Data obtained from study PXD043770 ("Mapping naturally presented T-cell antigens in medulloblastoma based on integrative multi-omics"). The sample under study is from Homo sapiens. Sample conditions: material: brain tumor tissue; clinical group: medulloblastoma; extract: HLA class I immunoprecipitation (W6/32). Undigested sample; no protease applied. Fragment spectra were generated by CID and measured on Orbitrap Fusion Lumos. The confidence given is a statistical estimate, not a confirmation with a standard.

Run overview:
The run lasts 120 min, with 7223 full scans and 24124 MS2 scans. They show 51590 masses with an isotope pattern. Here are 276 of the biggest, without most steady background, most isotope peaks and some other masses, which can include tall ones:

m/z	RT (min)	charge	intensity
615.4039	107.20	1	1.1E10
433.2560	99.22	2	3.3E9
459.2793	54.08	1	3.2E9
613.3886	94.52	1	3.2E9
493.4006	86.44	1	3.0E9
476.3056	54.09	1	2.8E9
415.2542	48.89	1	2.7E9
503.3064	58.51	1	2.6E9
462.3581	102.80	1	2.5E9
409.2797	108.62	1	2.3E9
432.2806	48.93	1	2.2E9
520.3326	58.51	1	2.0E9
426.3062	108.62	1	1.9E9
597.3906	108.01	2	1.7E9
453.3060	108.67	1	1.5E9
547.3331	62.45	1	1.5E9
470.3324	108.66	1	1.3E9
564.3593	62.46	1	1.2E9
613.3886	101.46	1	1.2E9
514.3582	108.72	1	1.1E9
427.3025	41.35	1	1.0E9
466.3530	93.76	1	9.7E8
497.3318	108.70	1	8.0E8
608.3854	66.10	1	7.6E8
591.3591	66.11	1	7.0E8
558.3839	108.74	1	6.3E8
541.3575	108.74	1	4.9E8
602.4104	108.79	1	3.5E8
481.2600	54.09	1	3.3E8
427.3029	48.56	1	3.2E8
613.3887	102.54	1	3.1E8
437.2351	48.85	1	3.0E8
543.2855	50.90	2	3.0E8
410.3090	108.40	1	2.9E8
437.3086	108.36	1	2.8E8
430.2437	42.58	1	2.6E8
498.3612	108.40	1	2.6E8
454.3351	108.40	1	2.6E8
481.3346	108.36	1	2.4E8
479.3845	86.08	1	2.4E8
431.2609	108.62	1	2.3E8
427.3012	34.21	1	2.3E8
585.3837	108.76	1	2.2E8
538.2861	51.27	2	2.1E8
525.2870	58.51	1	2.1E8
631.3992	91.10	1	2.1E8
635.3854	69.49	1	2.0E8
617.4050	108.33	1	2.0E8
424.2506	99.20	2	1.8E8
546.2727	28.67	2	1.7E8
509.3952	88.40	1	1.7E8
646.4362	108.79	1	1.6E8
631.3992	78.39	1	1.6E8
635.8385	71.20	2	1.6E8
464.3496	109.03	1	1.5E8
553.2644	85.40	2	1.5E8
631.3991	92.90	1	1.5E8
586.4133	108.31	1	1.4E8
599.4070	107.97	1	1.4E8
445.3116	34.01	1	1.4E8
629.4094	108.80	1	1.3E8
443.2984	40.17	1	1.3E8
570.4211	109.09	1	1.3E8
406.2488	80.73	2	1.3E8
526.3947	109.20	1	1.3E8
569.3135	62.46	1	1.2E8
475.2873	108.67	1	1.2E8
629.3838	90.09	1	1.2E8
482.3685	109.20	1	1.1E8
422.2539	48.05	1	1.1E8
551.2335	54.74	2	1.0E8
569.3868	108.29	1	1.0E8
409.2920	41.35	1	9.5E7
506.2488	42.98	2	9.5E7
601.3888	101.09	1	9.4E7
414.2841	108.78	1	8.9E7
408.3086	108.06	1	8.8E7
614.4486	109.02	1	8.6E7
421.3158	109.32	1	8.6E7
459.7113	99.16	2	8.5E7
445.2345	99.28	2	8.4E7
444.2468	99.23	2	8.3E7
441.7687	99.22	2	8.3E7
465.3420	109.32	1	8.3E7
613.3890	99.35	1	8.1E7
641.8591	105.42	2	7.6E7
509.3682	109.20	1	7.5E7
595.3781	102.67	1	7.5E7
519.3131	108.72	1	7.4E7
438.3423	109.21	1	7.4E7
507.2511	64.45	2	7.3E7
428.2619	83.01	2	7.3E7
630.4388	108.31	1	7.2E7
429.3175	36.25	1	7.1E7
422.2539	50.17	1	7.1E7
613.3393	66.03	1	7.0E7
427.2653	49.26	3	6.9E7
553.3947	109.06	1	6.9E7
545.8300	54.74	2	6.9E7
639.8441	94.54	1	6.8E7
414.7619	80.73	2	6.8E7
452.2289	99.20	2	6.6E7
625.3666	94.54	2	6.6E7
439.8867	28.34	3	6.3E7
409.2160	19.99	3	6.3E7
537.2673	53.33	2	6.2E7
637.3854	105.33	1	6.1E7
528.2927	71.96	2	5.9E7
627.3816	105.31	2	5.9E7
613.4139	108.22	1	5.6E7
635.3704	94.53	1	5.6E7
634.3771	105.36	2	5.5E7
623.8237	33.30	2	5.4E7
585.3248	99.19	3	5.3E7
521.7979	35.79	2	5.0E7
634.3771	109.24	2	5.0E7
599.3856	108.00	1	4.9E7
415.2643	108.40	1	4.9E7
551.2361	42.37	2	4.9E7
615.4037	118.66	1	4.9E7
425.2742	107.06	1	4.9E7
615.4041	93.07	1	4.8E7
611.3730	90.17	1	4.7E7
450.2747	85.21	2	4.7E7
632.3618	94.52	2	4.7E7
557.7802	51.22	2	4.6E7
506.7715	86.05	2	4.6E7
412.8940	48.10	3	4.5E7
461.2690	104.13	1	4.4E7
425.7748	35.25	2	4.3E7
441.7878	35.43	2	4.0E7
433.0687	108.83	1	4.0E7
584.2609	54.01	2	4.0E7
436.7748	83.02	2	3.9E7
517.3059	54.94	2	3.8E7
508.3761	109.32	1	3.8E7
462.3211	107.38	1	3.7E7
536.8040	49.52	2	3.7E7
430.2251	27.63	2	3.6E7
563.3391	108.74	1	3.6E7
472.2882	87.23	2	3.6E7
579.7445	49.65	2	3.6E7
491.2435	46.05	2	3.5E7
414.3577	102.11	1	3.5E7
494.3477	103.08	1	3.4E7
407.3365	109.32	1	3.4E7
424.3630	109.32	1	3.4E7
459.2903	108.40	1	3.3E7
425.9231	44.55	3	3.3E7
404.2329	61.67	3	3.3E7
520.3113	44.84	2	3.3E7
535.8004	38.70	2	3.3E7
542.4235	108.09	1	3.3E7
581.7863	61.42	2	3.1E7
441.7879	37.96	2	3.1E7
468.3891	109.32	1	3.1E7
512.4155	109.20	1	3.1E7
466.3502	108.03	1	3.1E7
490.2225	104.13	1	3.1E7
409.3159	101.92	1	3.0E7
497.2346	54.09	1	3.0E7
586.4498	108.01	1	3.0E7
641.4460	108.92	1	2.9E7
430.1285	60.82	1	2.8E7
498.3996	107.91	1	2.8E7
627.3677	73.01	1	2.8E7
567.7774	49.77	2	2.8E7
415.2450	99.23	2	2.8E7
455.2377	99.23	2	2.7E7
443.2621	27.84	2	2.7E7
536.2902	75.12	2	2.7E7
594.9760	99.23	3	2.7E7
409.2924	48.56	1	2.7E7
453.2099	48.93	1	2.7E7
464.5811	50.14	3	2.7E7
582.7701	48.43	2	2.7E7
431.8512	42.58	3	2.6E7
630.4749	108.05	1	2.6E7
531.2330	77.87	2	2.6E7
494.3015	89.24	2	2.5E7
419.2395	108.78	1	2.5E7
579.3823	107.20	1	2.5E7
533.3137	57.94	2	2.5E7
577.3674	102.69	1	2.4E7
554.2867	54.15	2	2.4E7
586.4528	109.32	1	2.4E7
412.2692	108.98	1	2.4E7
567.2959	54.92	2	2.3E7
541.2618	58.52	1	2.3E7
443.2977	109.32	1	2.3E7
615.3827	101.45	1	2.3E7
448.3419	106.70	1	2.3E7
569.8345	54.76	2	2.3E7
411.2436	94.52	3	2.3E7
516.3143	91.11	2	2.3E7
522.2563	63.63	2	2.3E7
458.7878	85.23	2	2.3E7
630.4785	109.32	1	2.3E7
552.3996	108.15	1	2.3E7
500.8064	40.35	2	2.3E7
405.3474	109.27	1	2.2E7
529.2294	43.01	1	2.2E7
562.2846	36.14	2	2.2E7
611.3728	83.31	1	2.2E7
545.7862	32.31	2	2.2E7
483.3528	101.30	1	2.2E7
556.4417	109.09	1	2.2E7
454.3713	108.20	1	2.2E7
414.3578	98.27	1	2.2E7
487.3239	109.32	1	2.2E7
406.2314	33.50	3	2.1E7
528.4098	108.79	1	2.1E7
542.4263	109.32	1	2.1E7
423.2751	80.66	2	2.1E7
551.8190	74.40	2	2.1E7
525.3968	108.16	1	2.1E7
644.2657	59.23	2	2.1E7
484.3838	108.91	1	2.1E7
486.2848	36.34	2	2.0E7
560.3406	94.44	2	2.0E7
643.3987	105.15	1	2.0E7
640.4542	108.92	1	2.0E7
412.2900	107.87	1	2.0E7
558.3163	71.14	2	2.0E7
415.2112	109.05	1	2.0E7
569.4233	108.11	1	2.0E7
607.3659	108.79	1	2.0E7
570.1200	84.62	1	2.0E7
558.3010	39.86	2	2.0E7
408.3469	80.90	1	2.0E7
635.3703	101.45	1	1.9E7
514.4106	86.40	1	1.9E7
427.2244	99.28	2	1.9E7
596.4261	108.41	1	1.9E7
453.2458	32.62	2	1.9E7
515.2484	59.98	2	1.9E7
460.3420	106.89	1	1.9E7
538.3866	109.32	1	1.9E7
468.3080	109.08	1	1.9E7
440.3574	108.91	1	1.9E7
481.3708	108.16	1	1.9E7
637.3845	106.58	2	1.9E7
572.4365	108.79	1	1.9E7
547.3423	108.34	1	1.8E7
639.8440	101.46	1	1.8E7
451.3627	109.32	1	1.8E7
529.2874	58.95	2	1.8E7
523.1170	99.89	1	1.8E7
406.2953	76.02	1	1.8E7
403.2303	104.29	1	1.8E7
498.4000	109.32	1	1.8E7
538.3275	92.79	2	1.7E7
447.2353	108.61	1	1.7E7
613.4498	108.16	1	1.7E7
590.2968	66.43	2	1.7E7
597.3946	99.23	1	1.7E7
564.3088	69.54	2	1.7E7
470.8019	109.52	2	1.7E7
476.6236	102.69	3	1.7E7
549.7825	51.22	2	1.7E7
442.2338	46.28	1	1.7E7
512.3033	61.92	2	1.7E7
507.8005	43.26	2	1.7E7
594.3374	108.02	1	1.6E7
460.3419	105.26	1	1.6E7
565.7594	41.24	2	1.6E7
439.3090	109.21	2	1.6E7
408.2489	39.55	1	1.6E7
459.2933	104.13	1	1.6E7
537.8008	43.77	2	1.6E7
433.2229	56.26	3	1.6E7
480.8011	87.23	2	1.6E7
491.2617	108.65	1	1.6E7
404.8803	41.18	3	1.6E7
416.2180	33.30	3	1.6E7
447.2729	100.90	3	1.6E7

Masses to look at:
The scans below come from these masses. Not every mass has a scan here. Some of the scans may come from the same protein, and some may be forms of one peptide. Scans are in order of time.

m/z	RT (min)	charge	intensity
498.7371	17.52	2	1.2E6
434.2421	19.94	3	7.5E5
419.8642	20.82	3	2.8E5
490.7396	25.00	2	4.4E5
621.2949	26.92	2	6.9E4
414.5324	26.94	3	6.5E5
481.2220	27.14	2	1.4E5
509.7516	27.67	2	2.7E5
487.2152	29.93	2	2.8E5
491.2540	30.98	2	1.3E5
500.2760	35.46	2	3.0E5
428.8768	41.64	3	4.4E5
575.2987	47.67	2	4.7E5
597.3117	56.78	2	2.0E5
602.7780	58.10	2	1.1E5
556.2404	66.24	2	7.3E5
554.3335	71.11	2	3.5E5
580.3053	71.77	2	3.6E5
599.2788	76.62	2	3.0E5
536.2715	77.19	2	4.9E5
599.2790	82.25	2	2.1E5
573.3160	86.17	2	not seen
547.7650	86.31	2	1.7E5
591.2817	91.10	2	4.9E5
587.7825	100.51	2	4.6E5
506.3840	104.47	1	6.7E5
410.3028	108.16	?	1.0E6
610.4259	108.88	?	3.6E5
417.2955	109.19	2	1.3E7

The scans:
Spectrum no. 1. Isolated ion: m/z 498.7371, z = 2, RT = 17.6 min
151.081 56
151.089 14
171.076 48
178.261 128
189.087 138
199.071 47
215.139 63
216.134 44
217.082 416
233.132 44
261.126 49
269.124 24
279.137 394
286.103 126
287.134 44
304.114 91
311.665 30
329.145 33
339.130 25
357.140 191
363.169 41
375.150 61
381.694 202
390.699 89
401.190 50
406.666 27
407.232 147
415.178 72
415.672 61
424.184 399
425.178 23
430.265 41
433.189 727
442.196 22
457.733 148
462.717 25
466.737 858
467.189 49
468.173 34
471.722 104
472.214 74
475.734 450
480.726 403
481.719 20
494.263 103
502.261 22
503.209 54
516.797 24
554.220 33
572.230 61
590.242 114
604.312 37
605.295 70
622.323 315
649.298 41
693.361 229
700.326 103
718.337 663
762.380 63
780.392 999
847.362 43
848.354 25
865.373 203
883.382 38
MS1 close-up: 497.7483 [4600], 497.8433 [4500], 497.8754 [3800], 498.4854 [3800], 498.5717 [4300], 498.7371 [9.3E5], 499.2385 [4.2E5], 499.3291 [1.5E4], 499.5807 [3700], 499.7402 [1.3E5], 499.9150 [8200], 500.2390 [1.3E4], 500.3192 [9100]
Candidate: SESAQSKM[Oxidation]L, 99%
From: HLA class II histocompatibility antigen, DRB1 beta chain (HLA-DRB1, P01911) (or a close relative)
Fragment ions:
  189.087 a2
  199.071 b2-18
  215.139 y2-64
  216.134 internal SK
  217.082 b2
  261.126 y2-18
  269.124 internal SAQ-18
  279.137 y2
  286.103 b3-18
  287.134 internal SAQ
  304.114 b3
  311.665 y5^2
  357.140 b4-18
  363.169 internal SKM[Oxidation]
  375.150 b4
  381.694 y7-18^2
  390.699 y7^2
  407.232 y3
  424.184 b8-18^2
  430.265 y4-64
  433.189 b8^2
  466.737 p-64^2
  494.263 y4
  503.209 b5
  572.230 b6-18
  590.242 b6
  604.312 y5-18
  605.295 y5-17
  622.323 y5
  693.361 y6
  700.326 b7-18
  718.337 b7
  762.380 y7-18
  780.392 y7
  847.362 b8-18
  865.373 b8

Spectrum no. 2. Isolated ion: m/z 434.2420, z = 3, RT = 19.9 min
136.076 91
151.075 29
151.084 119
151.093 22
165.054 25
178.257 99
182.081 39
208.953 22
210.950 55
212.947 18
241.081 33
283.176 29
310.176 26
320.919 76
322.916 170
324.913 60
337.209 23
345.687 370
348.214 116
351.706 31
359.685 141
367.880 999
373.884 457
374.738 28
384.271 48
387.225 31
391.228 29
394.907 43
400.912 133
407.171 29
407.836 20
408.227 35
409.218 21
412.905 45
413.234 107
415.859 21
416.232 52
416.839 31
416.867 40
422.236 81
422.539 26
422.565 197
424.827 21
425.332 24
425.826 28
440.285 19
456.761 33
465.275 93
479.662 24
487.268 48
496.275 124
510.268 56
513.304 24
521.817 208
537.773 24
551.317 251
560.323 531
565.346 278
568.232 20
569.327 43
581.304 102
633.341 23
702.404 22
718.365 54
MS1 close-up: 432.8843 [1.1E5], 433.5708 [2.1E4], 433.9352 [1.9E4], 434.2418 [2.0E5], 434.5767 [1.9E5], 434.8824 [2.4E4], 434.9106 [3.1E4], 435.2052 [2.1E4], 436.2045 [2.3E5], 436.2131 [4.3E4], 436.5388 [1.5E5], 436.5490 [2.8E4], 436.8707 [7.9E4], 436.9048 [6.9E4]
Candidate: EELRAHVRKY, 99%
From: Nck-associated protein 1 (NCKAP1, Q9Y2A7)
Fragment ions:
  136.076 imm(Y)
  182.081 y1
  241.081 b2-18
  283.176 y4^2
  310.176 y2
  348.214 y8^3
  351.706 y5^2
  359.685 b6-18^2
  384.271 internal VRK
  387.225 y6^2
  391.228 y9^3
  409.218 b7-18^2
  456.761 y7-17^2
  465.275 y7^2
  487.268 b8-18^2
  496.275 b8^2
  510.268 b4-18
  513.304 y8-17^2
  521.817 y8^2
  551.317 b9-18^2
  560.323 b9^2
  565.346 y4
  581.304 b5-18
  702.404 y5
  718.365 b6-18

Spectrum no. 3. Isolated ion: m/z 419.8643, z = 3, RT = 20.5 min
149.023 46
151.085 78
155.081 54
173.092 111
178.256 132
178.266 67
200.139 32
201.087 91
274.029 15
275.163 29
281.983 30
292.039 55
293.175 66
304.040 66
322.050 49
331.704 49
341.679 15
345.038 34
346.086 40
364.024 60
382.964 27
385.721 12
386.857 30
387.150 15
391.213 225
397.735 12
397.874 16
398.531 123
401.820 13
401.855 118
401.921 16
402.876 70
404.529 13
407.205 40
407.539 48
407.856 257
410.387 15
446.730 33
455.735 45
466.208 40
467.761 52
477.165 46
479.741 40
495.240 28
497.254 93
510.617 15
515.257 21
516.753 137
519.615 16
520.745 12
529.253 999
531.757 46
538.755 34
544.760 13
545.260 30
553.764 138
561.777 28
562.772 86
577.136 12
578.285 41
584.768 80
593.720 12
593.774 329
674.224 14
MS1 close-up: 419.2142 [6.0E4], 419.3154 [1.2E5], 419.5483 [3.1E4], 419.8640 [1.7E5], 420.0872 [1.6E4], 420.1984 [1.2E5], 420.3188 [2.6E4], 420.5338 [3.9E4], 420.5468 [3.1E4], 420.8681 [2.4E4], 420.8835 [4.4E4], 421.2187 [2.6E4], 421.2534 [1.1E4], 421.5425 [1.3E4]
Candidate: AEM[Oxidation]EVKRESY, 99%
From: UBX domain-containing protein 4 (UBXN4, Q92575)
Fragment ions:
  173.092 a2
  201.087 b2
  341.679 y5^2
  391.213 y6^2
  398.531 p-64^3
  446.730 y7-18^2
  455.735 y7^2
  477.165 b4
  495.240 b8^2
  497.254 y8-64^2
  529.253 y8^2
  538.755 b9^2
  561.777 y9-64^2
  584.768 y9-18^2
  593.774 y9^2

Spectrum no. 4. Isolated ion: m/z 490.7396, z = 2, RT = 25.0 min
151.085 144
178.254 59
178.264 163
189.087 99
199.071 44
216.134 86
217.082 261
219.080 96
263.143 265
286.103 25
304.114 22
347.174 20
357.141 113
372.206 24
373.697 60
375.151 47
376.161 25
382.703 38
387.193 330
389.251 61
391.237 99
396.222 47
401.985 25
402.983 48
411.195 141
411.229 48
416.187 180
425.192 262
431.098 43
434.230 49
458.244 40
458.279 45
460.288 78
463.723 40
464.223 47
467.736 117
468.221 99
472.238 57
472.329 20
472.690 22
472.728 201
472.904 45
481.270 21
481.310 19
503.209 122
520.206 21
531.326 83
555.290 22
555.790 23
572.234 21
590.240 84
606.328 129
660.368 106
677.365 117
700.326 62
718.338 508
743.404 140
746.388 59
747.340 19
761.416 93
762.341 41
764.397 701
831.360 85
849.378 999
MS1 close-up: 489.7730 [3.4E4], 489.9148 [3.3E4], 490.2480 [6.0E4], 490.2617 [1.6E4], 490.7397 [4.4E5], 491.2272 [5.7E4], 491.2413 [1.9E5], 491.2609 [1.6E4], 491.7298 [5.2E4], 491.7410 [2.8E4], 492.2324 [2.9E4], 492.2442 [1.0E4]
Compared with scan 1, the neutral mass is about 16.00 Da lighter. Shared peaks include scan 1's b2, b3, b4, b5, b6 and b7. Shifted by that mass, divided by the ion's charge: scan 1's b8 to 849.378, b8^2 to 425.192, y2 to 263.143, y3 to 391.237, y5 to 606.328.
Candidate: SESAQSKML, 99%
From: HLA class II histocompatibility antigen, DRB1 beta chain (HLA-DRB1, P01911) (or a close relative)
Fragment ions:
  189.087 a2
  199.071 b2-18
  216.134 internal SK
  217.082 b2
  263.143 y2
  286.103 b3-18
  304.114 b3
  347.174 internal SKM
  357.141 b4-18
  373.697 y7-18^2
  375.151 b4
  382.703 y7^2
  391.237 y3
  416.187 b8-18^2
  425.192 b8^2
  503.209 b5
  572.234 b6-18
  590.240 b6
  606.328 y5
  677.365 y6
  700.326 b7-18
  718.338 b7
  746.388 y7-18
  764.397 y7
  831.360 b8-18
  849.378 b8
Probably co-isolated: M[Oxidation]ATEAARTL (2+, m/z 490.25): b2 219.080, y3 389.251, y4 460.288, b5 520.206, y5 531.326, y6 660.368, b7 747.340, y7 761.416

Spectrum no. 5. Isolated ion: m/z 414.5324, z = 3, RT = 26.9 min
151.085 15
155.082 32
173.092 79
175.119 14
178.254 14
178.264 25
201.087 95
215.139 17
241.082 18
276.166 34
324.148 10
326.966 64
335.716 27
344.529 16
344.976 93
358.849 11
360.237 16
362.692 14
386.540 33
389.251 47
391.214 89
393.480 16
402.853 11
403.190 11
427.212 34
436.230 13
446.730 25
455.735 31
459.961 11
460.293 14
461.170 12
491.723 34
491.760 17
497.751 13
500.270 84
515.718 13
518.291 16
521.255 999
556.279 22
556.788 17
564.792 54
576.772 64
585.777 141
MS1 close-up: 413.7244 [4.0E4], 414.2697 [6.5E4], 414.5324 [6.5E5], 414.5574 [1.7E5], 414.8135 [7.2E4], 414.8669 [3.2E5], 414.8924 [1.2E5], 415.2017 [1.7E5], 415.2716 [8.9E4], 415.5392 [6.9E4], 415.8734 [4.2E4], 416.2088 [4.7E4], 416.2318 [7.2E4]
Compared with scan 3, this peptide measures about 16.00 Da lighter. The peaks in common include scan 3's b2, y6^2 and y7^2. Shifted by that mass, divided by the ion's charge: scan 3's b4 to 461.170, y8^2 to 521.255, y9^2 to 585.777.
Candidate: AEMEVKRESY, 90%
From: UBX domain-containing protein 4 (UBXN4, Q92575)
Fragment ions:
  173.092 a2
  201.087 b2
  391.214 y6^2
  446.730 y7-18^2
  455.735 y7^2
  461.170 b4
  521.255 y8^2
  576.772 y9-18^2
  585.777 y9^2

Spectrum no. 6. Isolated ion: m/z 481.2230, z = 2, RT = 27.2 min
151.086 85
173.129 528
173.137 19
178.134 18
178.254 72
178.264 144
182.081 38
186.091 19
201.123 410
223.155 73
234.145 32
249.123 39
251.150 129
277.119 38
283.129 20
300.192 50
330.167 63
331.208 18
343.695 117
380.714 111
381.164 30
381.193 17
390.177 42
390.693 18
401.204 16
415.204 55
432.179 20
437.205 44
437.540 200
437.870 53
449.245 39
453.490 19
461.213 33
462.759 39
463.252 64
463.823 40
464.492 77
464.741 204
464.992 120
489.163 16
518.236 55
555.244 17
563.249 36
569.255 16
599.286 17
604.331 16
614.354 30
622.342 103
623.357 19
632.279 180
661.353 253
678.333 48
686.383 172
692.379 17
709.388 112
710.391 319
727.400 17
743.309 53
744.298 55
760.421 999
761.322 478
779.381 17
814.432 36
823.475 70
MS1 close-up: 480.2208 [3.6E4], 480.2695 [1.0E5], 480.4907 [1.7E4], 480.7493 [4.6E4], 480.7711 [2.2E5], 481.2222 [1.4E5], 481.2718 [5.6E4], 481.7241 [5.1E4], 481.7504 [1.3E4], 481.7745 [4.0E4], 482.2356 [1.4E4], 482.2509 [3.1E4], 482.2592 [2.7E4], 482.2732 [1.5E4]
Candidate: SLENGAHAY, 99%
From: DNA (cytosine-5)-methyltransferase 1 (DNMT1, P26358)
Fragment ions:
  173.129 a2
  182.081 y1
  201.123 b2
  330.167 b3
  381.164 y7^2
  390.177 y3
  461.213 y4
  518.236 y5
  555.244 b6-17
  632.279 y6
  743.309 y7-18
  744.298 y7-17
  761.322 y7

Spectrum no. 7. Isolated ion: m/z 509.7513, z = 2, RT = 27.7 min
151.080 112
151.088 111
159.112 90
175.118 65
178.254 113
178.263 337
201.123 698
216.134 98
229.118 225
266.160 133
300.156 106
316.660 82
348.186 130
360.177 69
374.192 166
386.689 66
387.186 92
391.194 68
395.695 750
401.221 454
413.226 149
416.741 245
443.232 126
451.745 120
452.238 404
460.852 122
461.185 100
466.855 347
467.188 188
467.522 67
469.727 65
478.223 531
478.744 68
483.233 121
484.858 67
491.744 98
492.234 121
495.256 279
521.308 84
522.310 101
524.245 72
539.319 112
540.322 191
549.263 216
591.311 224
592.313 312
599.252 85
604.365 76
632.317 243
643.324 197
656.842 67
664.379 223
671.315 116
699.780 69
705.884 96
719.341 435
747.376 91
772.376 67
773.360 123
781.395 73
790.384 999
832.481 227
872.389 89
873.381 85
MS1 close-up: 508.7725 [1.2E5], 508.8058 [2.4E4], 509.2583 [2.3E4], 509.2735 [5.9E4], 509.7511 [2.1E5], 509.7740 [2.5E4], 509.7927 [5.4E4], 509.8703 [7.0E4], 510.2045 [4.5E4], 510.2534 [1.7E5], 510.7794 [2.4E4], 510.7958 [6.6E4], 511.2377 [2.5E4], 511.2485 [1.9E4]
Candidate: DIASHFSNK, 99%
From: Activity-dependent neuroprotector homeobox protein (ADNP, Q9H2P0)
Fragment ions:
  201.123 a2
  229.118 b2
  300.156 b3
  316.660 y5^2
  348.186 y3
  360.177 y6^2
  386.689 y7-18^2
  387.186 b4
  395.695 y7^2
  443.232 y8-18^2
  452.238 y8^2
  478.223 y4-17
  495.256 y4
  524.245 b5
  632.317 y5
  643.324 a6
  671.315 b6
  719.341 y6
  772.376 y7-18
  773.360 y7-17
  790.384 y7
  872.389 b8

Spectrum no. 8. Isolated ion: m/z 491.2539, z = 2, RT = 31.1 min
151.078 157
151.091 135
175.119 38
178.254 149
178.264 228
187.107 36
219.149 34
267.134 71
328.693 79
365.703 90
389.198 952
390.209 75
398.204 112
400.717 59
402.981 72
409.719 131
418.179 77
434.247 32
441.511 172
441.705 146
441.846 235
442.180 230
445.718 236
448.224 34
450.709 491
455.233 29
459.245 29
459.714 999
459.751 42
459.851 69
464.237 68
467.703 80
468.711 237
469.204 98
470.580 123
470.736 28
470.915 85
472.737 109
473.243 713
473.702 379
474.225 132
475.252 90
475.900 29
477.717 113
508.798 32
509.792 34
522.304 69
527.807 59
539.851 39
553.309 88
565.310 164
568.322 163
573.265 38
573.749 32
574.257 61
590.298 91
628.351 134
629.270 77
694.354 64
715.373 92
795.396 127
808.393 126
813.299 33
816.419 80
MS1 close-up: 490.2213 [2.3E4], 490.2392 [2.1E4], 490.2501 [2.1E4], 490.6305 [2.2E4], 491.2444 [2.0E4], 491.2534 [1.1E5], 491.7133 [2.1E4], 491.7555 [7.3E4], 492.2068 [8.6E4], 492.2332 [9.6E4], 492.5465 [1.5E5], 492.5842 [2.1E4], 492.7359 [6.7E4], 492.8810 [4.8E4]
Candidate: VSTEAARTF, 99%
From: Structure-specific endonuclease subunit SLX4 (SLX4, Q8IY92)
Fragment ions:
  187.107 b2
  267.134 y2
  389.198 y7-18^2
  398.204 y7^2
  565.310 y5
  694.354 y6
  715.373 b7
  795.396 y7
  816.419 b8

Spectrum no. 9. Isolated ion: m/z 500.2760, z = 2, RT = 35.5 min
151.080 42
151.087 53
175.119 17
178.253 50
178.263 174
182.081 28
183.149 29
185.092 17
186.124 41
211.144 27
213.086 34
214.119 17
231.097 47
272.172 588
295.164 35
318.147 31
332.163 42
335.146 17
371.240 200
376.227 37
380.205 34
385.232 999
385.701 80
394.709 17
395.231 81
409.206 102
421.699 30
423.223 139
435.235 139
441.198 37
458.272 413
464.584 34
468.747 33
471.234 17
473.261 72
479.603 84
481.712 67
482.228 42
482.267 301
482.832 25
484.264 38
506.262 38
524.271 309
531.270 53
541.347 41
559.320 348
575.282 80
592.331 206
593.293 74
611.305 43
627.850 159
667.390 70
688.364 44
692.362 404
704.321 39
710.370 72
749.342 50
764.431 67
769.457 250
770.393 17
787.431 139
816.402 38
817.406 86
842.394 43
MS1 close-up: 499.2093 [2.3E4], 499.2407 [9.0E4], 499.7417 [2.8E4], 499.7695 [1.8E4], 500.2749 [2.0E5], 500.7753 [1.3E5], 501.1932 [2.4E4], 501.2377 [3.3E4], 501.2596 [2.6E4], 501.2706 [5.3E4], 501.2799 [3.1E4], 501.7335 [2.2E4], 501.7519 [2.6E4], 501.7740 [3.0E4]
Candidate: ETPITSVPR, 99%
From: GEM-interacting protein (GMIP, Q9P107)
Fragment ions:
  175.119 y1
  183.149 internal PI-28
  211.144 internal PI
  213.086 b2-18
  231.097 b2
  272.172 y2
  371.240 y3
  376.227 y7-18^2
  385.232 y7^2
  423.223 b4-18
  458.272 y4
  524.271 b5-18
  559.320 y5
  611.305 b6-18
  710.370 b7-18
  769.457 y7

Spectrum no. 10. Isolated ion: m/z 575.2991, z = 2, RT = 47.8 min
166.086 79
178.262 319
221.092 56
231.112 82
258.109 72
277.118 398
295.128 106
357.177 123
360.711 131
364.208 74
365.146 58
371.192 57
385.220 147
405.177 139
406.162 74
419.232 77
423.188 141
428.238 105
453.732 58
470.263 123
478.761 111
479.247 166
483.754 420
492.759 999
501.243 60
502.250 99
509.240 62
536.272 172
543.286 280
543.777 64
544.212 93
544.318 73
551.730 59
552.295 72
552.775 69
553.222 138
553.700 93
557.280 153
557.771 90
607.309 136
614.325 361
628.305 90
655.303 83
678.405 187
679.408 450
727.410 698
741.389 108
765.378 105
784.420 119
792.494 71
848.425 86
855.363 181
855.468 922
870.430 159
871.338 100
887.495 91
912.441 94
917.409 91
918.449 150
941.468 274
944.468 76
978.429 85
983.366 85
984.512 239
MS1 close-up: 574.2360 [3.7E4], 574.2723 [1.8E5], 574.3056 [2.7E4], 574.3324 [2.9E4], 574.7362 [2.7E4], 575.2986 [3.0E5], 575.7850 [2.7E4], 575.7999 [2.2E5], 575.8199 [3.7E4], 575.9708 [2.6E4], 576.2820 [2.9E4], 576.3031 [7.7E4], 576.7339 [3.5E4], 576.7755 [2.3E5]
Candidate: REVGTALQEF, 99%
From: Dedicator of cytokinesis protein 9 (DOCK9, Q9BZ29)
Fragment ions:
  166.086 y1
  258.109 internal QE
  277.118 y2-18
  295.128 y2
  364.208 b7^2
  371.192 internal LQE
  385.220 b3
  405.177 y3-18
  406.162 y3-17
  419.232 b8-18^2
  423.188 y3
  428.238 b8^2
  483.754 b9-18^2
  492.759 b9^2
  536.272 y4
  543.286 b5
  607.309 y5
  614.325 b6
  727.410 b7
  765.378 y7
  855.468 b8
  984.512 b9

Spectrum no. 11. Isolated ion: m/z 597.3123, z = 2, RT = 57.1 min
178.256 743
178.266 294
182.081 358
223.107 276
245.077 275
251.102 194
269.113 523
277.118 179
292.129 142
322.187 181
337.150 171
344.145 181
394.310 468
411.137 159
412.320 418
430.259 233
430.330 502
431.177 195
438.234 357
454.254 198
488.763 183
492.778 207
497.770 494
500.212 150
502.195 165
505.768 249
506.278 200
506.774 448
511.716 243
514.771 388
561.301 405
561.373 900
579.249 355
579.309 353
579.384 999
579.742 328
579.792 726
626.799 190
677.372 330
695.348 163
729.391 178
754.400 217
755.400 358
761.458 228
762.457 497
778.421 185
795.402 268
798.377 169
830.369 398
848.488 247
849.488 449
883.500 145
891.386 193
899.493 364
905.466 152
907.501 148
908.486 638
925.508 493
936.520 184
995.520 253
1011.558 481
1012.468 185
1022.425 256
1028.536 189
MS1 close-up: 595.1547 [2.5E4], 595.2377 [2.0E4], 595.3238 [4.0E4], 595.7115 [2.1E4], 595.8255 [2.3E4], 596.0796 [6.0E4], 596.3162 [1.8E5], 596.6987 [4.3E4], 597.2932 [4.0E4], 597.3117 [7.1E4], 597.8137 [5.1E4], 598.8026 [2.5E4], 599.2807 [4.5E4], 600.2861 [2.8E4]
Candidate: QEALRDVLSY, 90%
From: Nck-associated protein 1 (NCKAP1, Q9Y2A7)
Fragment ions:
  182.081 y1
  251.102 y2-18
  269.113 y2
  454.254 b8-18^2
  497.770 b9-18^2
  506.774 b9^2
  695.348 b6-18
  795.402 b7-17
  907.501 b8-18
  908.486 b8-17
  925.508 b8
  936.520 y8
  995.520 b9-17
Probably co-isolated: DEVSPLLKQY (2+, m/z 596.32): b2 245.077, b3 344.145, b4 431.177, y3 438.234, b7 754.400, y6 761.458, y7 848.488

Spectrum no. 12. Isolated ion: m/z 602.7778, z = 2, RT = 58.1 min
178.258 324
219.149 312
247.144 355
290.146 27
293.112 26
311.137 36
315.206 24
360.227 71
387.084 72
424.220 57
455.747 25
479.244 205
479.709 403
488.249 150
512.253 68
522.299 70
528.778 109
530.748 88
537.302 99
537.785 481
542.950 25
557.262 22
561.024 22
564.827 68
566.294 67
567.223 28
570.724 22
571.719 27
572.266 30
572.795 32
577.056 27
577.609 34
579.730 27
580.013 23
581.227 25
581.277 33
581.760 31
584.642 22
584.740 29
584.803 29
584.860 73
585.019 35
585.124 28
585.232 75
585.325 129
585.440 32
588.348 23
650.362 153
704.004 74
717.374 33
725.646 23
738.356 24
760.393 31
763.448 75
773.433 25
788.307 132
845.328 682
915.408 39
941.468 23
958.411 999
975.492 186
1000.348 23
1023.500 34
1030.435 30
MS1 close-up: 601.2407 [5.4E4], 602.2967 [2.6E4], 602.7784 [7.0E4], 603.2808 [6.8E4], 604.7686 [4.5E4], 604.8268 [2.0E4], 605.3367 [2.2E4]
Candidate: unidentified

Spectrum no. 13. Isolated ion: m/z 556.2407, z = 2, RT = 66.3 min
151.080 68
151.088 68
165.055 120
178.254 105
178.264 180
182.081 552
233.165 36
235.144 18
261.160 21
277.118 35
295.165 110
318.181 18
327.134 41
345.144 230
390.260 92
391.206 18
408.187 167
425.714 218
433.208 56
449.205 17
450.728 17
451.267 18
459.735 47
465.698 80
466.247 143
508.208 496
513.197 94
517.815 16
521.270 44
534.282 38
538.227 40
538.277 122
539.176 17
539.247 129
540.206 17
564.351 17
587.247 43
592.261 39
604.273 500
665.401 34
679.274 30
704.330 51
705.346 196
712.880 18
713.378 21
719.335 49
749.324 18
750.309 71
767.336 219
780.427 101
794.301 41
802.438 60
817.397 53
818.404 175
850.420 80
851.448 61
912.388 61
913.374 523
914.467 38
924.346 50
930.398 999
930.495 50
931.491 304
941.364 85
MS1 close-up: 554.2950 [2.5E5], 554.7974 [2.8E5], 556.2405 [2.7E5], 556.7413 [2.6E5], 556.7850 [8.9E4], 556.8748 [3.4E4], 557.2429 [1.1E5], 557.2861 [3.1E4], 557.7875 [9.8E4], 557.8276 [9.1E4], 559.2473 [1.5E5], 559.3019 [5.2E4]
Candidate: AVFDGNYYY, 99%
From: Myoferlin (MYOF, Q9NZM1)
Fragment ions:
  182.081 y1
  318.181 b3
  327.134 y2-18
  345.144 y2
  433.208 b4
  508.208 y3
  587.247 b6-17
  604.273 b6
  679.274 y5
  749.324 b7-18
  750.309 b7-17
  767.336 b7
  794.301 y6
  912.388 b8-18
  913.374 b8-17
  924.346 y7-17
  930.398 b8
  941.364 y7

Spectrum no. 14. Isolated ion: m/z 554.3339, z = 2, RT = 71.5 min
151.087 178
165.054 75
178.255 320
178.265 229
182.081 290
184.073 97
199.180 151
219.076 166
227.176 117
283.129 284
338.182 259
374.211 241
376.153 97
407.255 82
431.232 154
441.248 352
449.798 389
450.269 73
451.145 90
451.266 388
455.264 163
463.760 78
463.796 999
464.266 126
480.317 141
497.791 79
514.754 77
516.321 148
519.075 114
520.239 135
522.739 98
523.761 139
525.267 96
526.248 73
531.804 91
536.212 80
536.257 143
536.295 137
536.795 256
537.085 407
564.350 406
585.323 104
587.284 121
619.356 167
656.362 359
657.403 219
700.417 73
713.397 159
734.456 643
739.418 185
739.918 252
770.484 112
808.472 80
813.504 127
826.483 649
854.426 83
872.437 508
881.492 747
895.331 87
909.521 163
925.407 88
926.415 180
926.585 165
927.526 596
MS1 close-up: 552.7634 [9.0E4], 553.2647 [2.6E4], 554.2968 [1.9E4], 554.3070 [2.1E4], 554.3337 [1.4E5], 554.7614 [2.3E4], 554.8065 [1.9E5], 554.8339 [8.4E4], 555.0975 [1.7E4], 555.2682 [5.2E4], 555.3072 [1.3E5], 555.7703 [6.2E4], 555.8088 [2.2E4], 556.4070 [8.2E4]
Candidate: LIM[Oxidation]GLILRY, 99%
From: Sodium/hydrogen exchanger 9 (SLC9A9, Q8IVB4)
Fragment ions:
  182.081 y1
  199.180 a2
  227.176 b2
  338.182 y2
  374.211 b3
  431.232 b4
  441.248 y7^2
  451.266 y3
  463.796 b8^2
  480.317 b5-64
  497.791 y8^2
  564.350 y4
  657.403 b6
  734.456 y6
  770.484 b7
  881.492 y7
  926.585 b8

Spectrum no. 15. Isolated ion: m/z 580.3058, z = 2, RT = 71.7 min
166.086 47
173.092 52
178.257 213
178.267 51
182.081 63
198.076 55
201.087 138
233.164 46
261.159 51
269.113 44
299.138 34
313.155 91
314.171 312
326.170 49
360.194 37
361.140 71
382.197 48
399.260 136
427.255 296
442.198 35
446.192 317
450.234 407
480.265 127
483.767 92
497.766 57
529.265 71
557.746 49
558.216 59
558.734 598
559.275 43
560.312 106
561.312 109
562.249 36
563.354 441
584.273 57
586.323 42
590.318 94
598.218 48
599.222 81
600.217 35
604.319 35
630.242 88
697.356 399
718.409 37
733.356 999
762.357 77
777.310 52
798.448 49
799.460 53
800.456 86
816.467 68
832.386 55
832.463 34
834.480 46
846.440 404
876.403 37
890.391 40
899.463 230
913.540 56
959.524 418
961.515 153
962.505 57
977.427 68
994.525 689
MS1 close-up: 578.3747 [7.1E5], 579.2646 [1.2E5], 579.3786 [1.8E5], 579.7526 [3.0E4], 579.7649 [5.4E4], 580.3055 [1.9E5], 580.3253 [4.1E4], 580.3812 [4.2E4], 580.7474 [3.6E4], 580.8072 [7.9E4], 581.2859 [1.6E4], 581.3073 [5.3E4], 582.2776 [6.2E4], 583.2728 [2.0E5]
Candidate: AELIYKEFF, 99%
From: cGMP-dependent 3',5'-cyclic phosphodiesterase (PDE2A, O00408)
Fragment ions:
  166.086 y1
  173.092 a2
  201.087 b2
  313.155 y2
  314.171 b3
  399.260 a4
  427.255 b4
  442.198 y3
  480.265 y7^2
  497.766 b8^2
  590.318 b5
  718.409 b6
  733.356 y5
  846.440 y6
  959.524 y7
  994.525 b8
Probably co-isolated: YTSDYFISY (2+, m/z 579.75): y1 182.081, y2 269.113, y3 382.197, y4 529.265, b5 630.242, b6 777.310, b7 890.391, b8 977.427

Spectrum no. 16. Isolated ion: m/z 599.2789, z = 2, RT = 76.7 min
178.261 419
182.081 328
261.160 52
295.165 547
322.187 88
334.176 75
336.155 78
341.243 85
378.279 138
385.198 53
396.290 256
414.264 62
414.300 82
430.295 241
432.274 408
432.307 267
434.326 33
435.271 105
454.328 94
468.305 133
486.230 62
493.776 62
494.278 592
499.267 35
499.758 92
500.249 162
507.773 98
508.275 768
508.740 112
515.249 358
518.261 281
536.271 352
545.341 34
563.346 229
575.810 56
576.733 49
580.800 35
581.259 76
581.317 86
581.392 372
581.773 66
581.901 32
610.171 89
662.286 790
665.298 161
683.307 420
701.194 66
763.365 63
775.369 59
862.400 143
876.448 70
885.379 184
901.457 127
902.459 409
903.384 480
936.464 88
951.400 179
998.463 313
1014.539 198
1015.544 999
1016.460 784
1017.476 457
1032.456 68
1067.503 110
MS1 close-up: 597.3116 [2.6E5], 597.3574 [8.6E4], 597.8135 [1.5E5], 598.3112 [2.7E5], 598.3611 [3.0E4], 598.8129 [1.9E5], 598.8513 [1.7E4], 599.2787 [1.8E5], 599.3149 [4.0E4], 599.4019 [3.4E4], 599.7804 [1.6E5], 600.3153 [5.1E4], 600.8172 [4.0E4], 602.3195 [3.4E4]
Candidate: SFTSIM[Oxidation]GYLY, 99%
From: Zinc finger protein 512 (ZNF512, Q96ME7)
Fragment ions:
  182.081 y1
  295.165 y2
  334.176 internal GYL
  336.155 b3
  508.275 a5
  515.249 y4
  518.261 b5-18
  536.271 b5
  662.286 y5
  665.298 b6-18
  683.307 b6
  775.369 y6
  862.400 y7
  885.379 b8-18
  903.384 b8
  998.463 b9-18

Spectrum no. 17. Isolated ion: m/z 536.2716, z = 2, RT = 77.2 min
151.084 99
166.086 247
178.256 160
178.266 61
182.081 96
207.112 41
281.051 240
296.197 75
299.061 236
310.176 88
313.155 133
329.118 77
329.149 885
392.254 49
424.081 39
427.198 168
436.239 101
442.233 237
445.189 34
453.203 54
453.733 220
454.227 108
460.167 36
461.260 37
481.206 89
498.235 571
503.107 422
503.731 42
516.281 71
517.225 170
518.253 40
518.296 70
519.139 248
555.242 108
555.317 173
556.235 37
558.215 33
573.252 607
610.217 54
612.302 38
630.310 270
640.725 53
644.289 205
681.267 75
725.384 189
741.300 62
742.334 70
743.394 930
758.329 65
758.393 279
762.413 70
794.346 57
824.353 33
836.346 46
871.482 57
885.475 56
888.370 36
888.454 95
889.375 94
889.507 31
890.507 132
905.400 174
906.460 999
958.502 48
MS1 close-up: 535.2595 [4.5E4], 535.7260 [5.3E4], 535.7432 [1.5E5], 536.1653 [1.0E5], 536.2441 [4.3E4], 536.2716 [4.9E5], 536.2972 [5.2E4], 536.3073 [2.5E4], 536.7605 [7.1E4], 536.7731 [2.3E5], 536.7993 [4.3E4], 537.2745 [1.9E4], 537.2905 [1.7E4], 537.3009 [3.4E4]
Candidate: TEASQLLYF, 99%
From: Dedicator of cytokinesis protein 9 (DOCK9, Q9BZ29)
Fragment ions:
  166.086 y1
  329.149 y2
  442.233 y3
  517.225 b5
  518.296 internal QLLY
  555.317 y4
  612.302 b6-18
  630.310 b6
  725.384 b7-18
  743.394 b7
  888.454 b8-18
  906.460 b8
Probably co-isolated: TENDIANFF (2+, m/z 535.74): y2 313.155, y3 427.198, b4 460.167, y4 498.235, b5 573.252, b6 644.289, b7 758.329, b8 905.400

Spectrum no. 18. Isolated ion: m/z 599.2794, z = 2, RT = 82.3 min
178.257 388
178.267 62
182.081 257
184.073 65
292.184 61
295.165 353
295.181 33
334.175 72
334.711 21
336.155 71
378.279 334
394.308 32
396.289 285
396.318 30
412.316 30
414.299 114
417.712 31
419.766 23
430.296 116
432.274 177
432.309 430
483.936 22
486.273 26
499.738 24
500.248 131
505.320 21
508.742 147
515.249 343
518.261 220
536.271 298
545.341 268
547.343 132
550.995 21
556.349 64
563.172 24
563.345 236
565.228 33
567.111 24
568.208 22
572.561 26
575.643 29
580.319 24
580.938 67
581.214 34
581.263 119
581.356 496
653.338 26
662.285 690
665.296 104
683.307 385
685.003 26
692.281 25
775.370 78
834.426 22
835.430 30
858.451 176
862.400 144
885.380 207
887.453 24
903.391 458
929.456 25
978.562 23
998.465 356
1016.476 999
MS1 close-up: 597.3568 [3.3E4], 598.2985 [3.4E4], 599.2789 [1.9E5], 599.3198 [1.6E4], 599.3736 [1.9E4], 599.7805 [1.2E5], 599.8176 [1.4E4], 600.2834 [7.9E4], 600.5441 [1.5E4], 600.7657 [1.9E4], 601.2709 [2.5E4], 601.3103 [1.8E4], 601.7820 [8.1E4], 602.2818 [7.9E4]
The same precursor as scan 16, but 6 min later. The peaks in common include scan 16's b6, b8, y1, y2, y4, y5, y6 and y7.
Candidate: SFTSIM[Oxidation]GYLY, 99%
From: Zinc finger protein 512 (ZNF512, Q96ME7)
Fragment ions:
  182.081 y1
  295.165 y2
  334.175 internal GYL
  336.155 b3
  515.249 y4
  518.261 b5-18
  536.271 b5
  662.285 y5
  665.296 b6-18
  683.307 b6
  775.370 y6
  862.400 y7
  885.380 b8-18
  903.391 b8
  998.465 b9-18
  1016.476 b9

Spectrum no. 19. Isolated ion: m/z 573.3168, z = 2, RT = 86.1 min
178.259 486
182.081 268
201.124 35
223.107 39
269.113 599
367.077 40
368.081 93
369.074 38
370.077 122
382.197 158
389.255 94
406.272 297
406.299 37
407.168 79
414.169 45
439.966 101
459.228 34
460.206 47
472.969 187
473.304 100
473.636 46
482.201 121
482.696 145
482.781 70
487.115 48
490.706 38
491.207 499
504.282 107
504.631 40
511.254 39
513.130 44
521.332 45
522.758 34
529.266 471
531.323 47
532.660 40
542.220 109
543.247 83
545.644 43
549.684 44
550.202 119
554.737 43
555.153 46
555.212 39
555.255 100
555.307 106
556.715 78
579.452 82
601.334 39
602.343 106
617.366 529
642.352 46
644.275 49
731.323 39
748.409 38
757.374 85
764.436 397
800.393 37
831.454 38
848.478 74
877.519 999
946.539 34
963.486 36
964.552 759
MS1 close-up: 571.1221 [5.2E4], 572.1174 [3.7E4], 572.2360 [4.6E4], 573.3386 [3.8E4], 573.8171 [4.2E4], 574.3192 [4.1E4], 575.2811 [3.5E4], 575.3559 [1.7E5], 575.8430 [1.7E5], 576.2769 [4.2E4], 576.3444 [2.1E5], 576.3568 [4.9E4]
Candidate: KFLDLFLSY, 99%
From: Ciliogenesis and planar polarity effector 1 (CPLANE1, Q9H799)
Fragment ions:
  182.081 y1
  201.124 internal LS
  269.113 y2
  382.197 y3
  389.255 b3
  482.781 b8^2
  504.282 b4
  511.254 y4-18
  529.266 y4
  617.366 b5
  642.352 y5
  757.374 y6
  764.436 b6
  877.519 b7
  946.539 b8-18
  964.552 b8

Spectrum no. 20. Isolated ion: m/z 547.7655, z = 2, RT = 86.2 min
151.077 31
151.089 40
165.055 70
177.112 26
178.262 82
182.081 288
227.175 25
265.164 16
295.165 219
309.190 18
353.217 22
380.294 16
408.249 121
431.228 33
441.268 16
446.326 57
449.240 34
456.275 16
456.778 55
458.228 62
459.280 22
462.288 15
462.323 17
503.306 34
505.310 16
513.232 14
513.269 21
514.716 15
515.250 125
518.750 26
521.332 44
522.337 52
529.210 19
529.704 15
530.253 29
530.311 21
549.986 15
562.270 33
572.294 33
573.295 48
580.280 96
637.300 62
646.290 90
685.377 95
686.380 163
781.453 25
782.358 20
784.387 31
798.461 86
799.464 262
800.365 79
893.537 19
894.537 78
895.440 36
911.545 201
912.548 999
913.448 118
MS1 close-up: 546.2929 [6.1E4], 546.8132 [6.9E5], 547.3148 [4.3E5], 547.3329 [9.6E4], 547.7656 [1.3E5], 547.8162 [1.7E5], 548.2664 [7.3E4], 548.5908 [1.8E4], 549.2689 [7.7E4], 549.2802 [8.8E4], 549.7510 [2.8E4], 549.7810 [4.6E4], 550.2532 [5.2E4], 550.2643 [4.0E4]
Compared with scan 16, this peptide measures about 103.03 Da lighter. Recurring here: scan 16's y1, y2 and y4. Shifted by that mass: scan 16's b6 to 580.280 (b5 here), b8 to 800.365 (b7 here).
Candidate: FTSIMGYLY, 99%
From: Zinc finger protein 512 (ZNF512, Q96ME7)
Fragment ions:
  182.081 y1
  295.165 y2
  431.228 b4-18
  449.240 b4
  458.228 y3
  515.250 y4
  562.270 b5-18
  580.280 b5
  637.300 b6
  646.290 y5
  782.358 b7-18
  800.365 b7
  895.440 b8-18
  913.448 b8
Probably co-isolated: LLSEELLLY (2+, m/z 546.81): b2 227.175, y3 408.249, y4 521.332, b5 572.294, b6 685.377, b7 798.461, b8 911.545

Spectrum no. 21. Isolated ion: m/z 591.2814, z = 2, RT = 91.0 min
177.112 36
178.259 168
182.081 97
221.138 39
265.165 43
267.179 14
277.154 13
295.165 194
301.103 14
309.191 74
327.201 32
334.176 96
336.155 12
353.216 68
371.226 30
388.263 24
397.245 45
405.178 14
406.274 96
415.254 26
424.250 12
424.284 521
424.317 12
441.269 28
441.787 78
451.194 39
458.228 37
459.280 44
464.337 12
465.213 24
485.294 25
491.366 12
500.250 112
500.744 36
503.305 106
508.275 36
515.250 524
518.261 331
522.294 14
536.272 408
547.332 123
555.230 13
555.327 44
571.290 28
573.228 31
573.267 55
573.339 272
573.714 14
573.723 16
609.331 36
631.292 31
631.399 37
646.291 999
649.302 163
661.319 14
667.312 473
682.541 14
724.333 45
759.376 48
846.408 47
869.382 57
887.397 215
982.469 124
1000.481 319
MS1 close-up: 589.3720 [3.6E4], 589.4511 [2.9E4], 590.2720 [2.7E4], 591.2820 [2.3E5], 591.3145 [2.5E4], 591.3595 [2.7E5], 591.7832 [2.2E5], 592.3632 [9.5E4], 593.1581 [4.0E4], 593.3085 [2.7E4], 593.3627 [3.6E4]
Compared with scan 16, this peptide measures about 16.00 Da lighter. Shared peaks include that scan's b3, b5, y1, y2 and y4. Shifted by that mass: that scan's b6 to 667.312, b8 to 887.397, y5 to 646.291, y6 to 759.376, y7 to 846.408.
Candidate: SFTSIMGYLY, 99%
From: Zinc finger protein 512 (ZNF512, Q96ME7)
Fragment ions:
  182.081 y1
  277.154 y2-18
  295.165 y2
  334.176 internal GYL
  336.155 b3
  405.178 b4-18
  458.228 y3
  465.213 internal IMGY
  508.275 a5
  515.250 y4
  518.261 b5-18
  536.272 b5
  646.291 y5
  649.302 b6-18
  667.312 b6
  724.333 b7
  759.376 y6
  846.408 y7
  869.382 b8-18
  887.397 b8
  982.469 b9-18
  1000.481 b9

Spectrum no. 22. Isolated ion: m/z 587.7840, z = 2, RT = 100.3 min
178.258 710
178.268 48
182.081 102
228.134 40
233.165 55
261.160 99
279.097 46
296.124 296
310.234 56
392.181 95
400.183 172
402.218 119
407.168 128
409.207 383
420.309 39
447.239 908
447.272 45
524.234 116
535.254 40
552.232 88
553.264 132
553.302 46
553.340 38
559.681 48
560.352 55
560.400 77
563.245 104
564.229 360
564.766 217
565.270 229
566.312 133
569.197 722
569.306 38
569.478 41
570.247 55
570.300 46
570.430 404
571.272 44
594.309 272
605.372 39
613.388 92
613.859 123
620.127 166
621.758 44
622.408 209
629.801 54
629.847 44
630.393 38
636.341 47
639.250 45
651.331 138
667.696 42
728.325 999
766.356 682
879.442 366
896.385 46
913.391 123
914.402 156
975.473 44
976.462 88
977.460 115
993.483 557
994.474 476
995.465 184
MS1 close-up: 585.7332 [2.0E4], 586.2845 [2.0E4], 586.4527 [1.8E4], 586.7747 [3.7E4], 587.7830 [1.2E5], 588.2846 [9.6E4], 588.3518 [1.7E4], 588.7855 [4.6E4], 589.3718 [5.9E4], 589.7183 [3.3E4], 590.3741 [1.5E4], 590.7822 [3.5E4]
Candidate: LFWFGDLNY, 99%
From: Phosphatidylinositol 3,4,5-trisphosphate 5-phosphatase 1 (INPP5D, Q92835) (or a close relative)
Fragment ions:
  182.081 y1
  228.134 internal LN
  233.165 a2
  261.160 b2
  279.097 y2-17
  296.124 y2
  392.181 y3-17
  400.183 internal GDLN
  409.207 y3
  447.239 b3
  524.234 y4
  563.245 y5-18
  564.229 y5-17
  566.312 a4
  594.309 b4
  651.331 b5
  728.325 y6
  766.356 b6
  879.442 b7
  896.385 y7-18
  914.402 y7
  975.473 b8-18
  976.462 b8-17
  993.483 b8

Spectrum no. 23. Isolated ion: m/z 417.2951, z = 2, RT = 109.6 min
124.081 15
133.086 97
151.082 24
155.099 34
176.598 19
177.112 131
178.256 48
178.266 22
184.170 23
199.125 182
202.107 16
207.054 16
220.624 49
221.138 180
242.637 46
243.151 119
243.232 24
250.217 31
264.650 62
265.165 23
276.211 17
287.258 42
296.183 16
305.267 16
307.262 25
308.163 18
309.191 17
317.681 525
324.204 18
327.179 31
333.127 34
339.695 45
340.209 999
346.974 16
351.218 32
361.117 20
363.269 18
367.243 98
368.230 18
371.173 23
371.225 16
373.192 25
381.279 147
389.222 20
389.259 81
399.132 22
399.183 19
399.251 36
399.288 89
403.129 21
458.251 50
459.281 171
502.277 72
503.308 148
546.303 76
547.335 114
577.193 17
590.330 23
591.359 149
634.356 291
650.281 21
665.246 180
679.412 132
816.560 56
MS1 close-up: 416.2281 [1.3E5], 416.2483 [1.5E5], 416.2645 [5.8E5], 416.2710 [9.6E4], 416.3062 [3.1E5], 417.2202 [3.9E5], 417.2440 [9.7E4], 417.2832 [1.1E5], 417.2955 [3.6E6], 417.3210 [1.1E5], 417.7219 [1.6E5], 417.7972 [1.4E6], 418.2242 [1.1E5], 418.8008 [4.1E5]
Candidate: unidentified

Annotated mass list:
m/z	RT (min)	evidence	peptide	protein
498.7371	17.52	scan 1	SESAQSKM[Oxidation]L	HLA-DRB1 (or a close relative)
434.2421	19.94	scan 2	EELRAHVRKY	NCKAP1
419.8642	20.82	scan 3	AEM[Oxidation]EVKRESY	UBXN4
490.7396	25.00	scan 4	SESAQSKML	HLA-DRB1 (or a close relative)
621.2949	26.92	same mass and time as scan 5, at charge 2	AEMEVKRESY	UBXN4
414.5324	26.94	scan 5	AEMEVKRESY	UBXN4
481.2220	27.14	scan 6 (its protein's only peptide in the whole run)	SLENGAHAY	DNMT1 (rests on one peptide)
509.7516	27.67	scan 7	DIASHFSNK	ADNP
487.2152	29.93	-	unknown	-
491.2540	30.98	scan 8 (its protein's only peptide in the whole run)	VSTEAARTF	SLX4 (rests on one peptide)
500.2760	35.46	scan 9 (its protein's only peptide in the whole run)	ETPITSVPR	GMIP (rests on one peptide)
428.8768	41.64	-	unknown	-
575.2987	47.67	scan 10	REVGTALQEF	DOCK9
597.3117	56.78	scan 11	QEALRDVLSY	NCKAP1
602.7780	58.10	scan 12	unknown	-
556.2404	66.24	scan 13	AVFDGNYYY	MYOF
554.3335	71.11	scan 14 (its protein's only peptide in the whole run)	LIM[Oxidation]GLILRY	SLC9A9 (rests on one peptide)
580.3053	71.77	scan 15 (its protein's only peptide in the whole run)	AELIYKEFF	PDE2A (rests on one peptide)
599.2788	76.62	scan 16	SFTSIM[Oxidation]GYLY	ZNF512
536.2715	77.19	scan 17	TEASQLLYF	DOCK9
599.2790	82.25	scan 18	SFTSIM[Oxidation]GYLY	ZNF512
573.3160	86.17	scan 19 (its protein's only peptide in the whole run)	KFLDLFLSY	CPLANE1 (rests on one peptide)
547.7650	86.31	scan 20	FTSIMGYLY	ZNF512
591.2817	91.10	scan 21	SFTSIMGYLY	ZNF512
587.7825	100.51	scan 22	LFWFGDLNY	INPP5D (or a close relative)
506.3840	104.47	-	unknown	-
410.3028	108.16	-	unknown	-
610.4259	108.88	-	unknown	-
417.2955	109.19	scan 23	likely an ethoxylated polymer, in a series 44.026 Da apart in neutral mass	-

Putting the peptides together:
- Scans 2 and 11: 2 peptides of Nck-associated protein 1 (NCKAP1, Q9Y2A7). These scans cover residues 413-422 and 921-930 of its 1128 residues.
- Scans 10 and 17: 2 peptides of Dedicator of cytokinesis protein 9 (DOCK9, Q9BZ29). These scans cover residues 1120-1129 and 1495-1503 of its 2069 residues.
- Scans 16, 18, 20 and 21: 2 peptides of Zinc finger protein 512 (ZNF512, Q96ME7). These scans cover residues 261-270 of its 567 residues.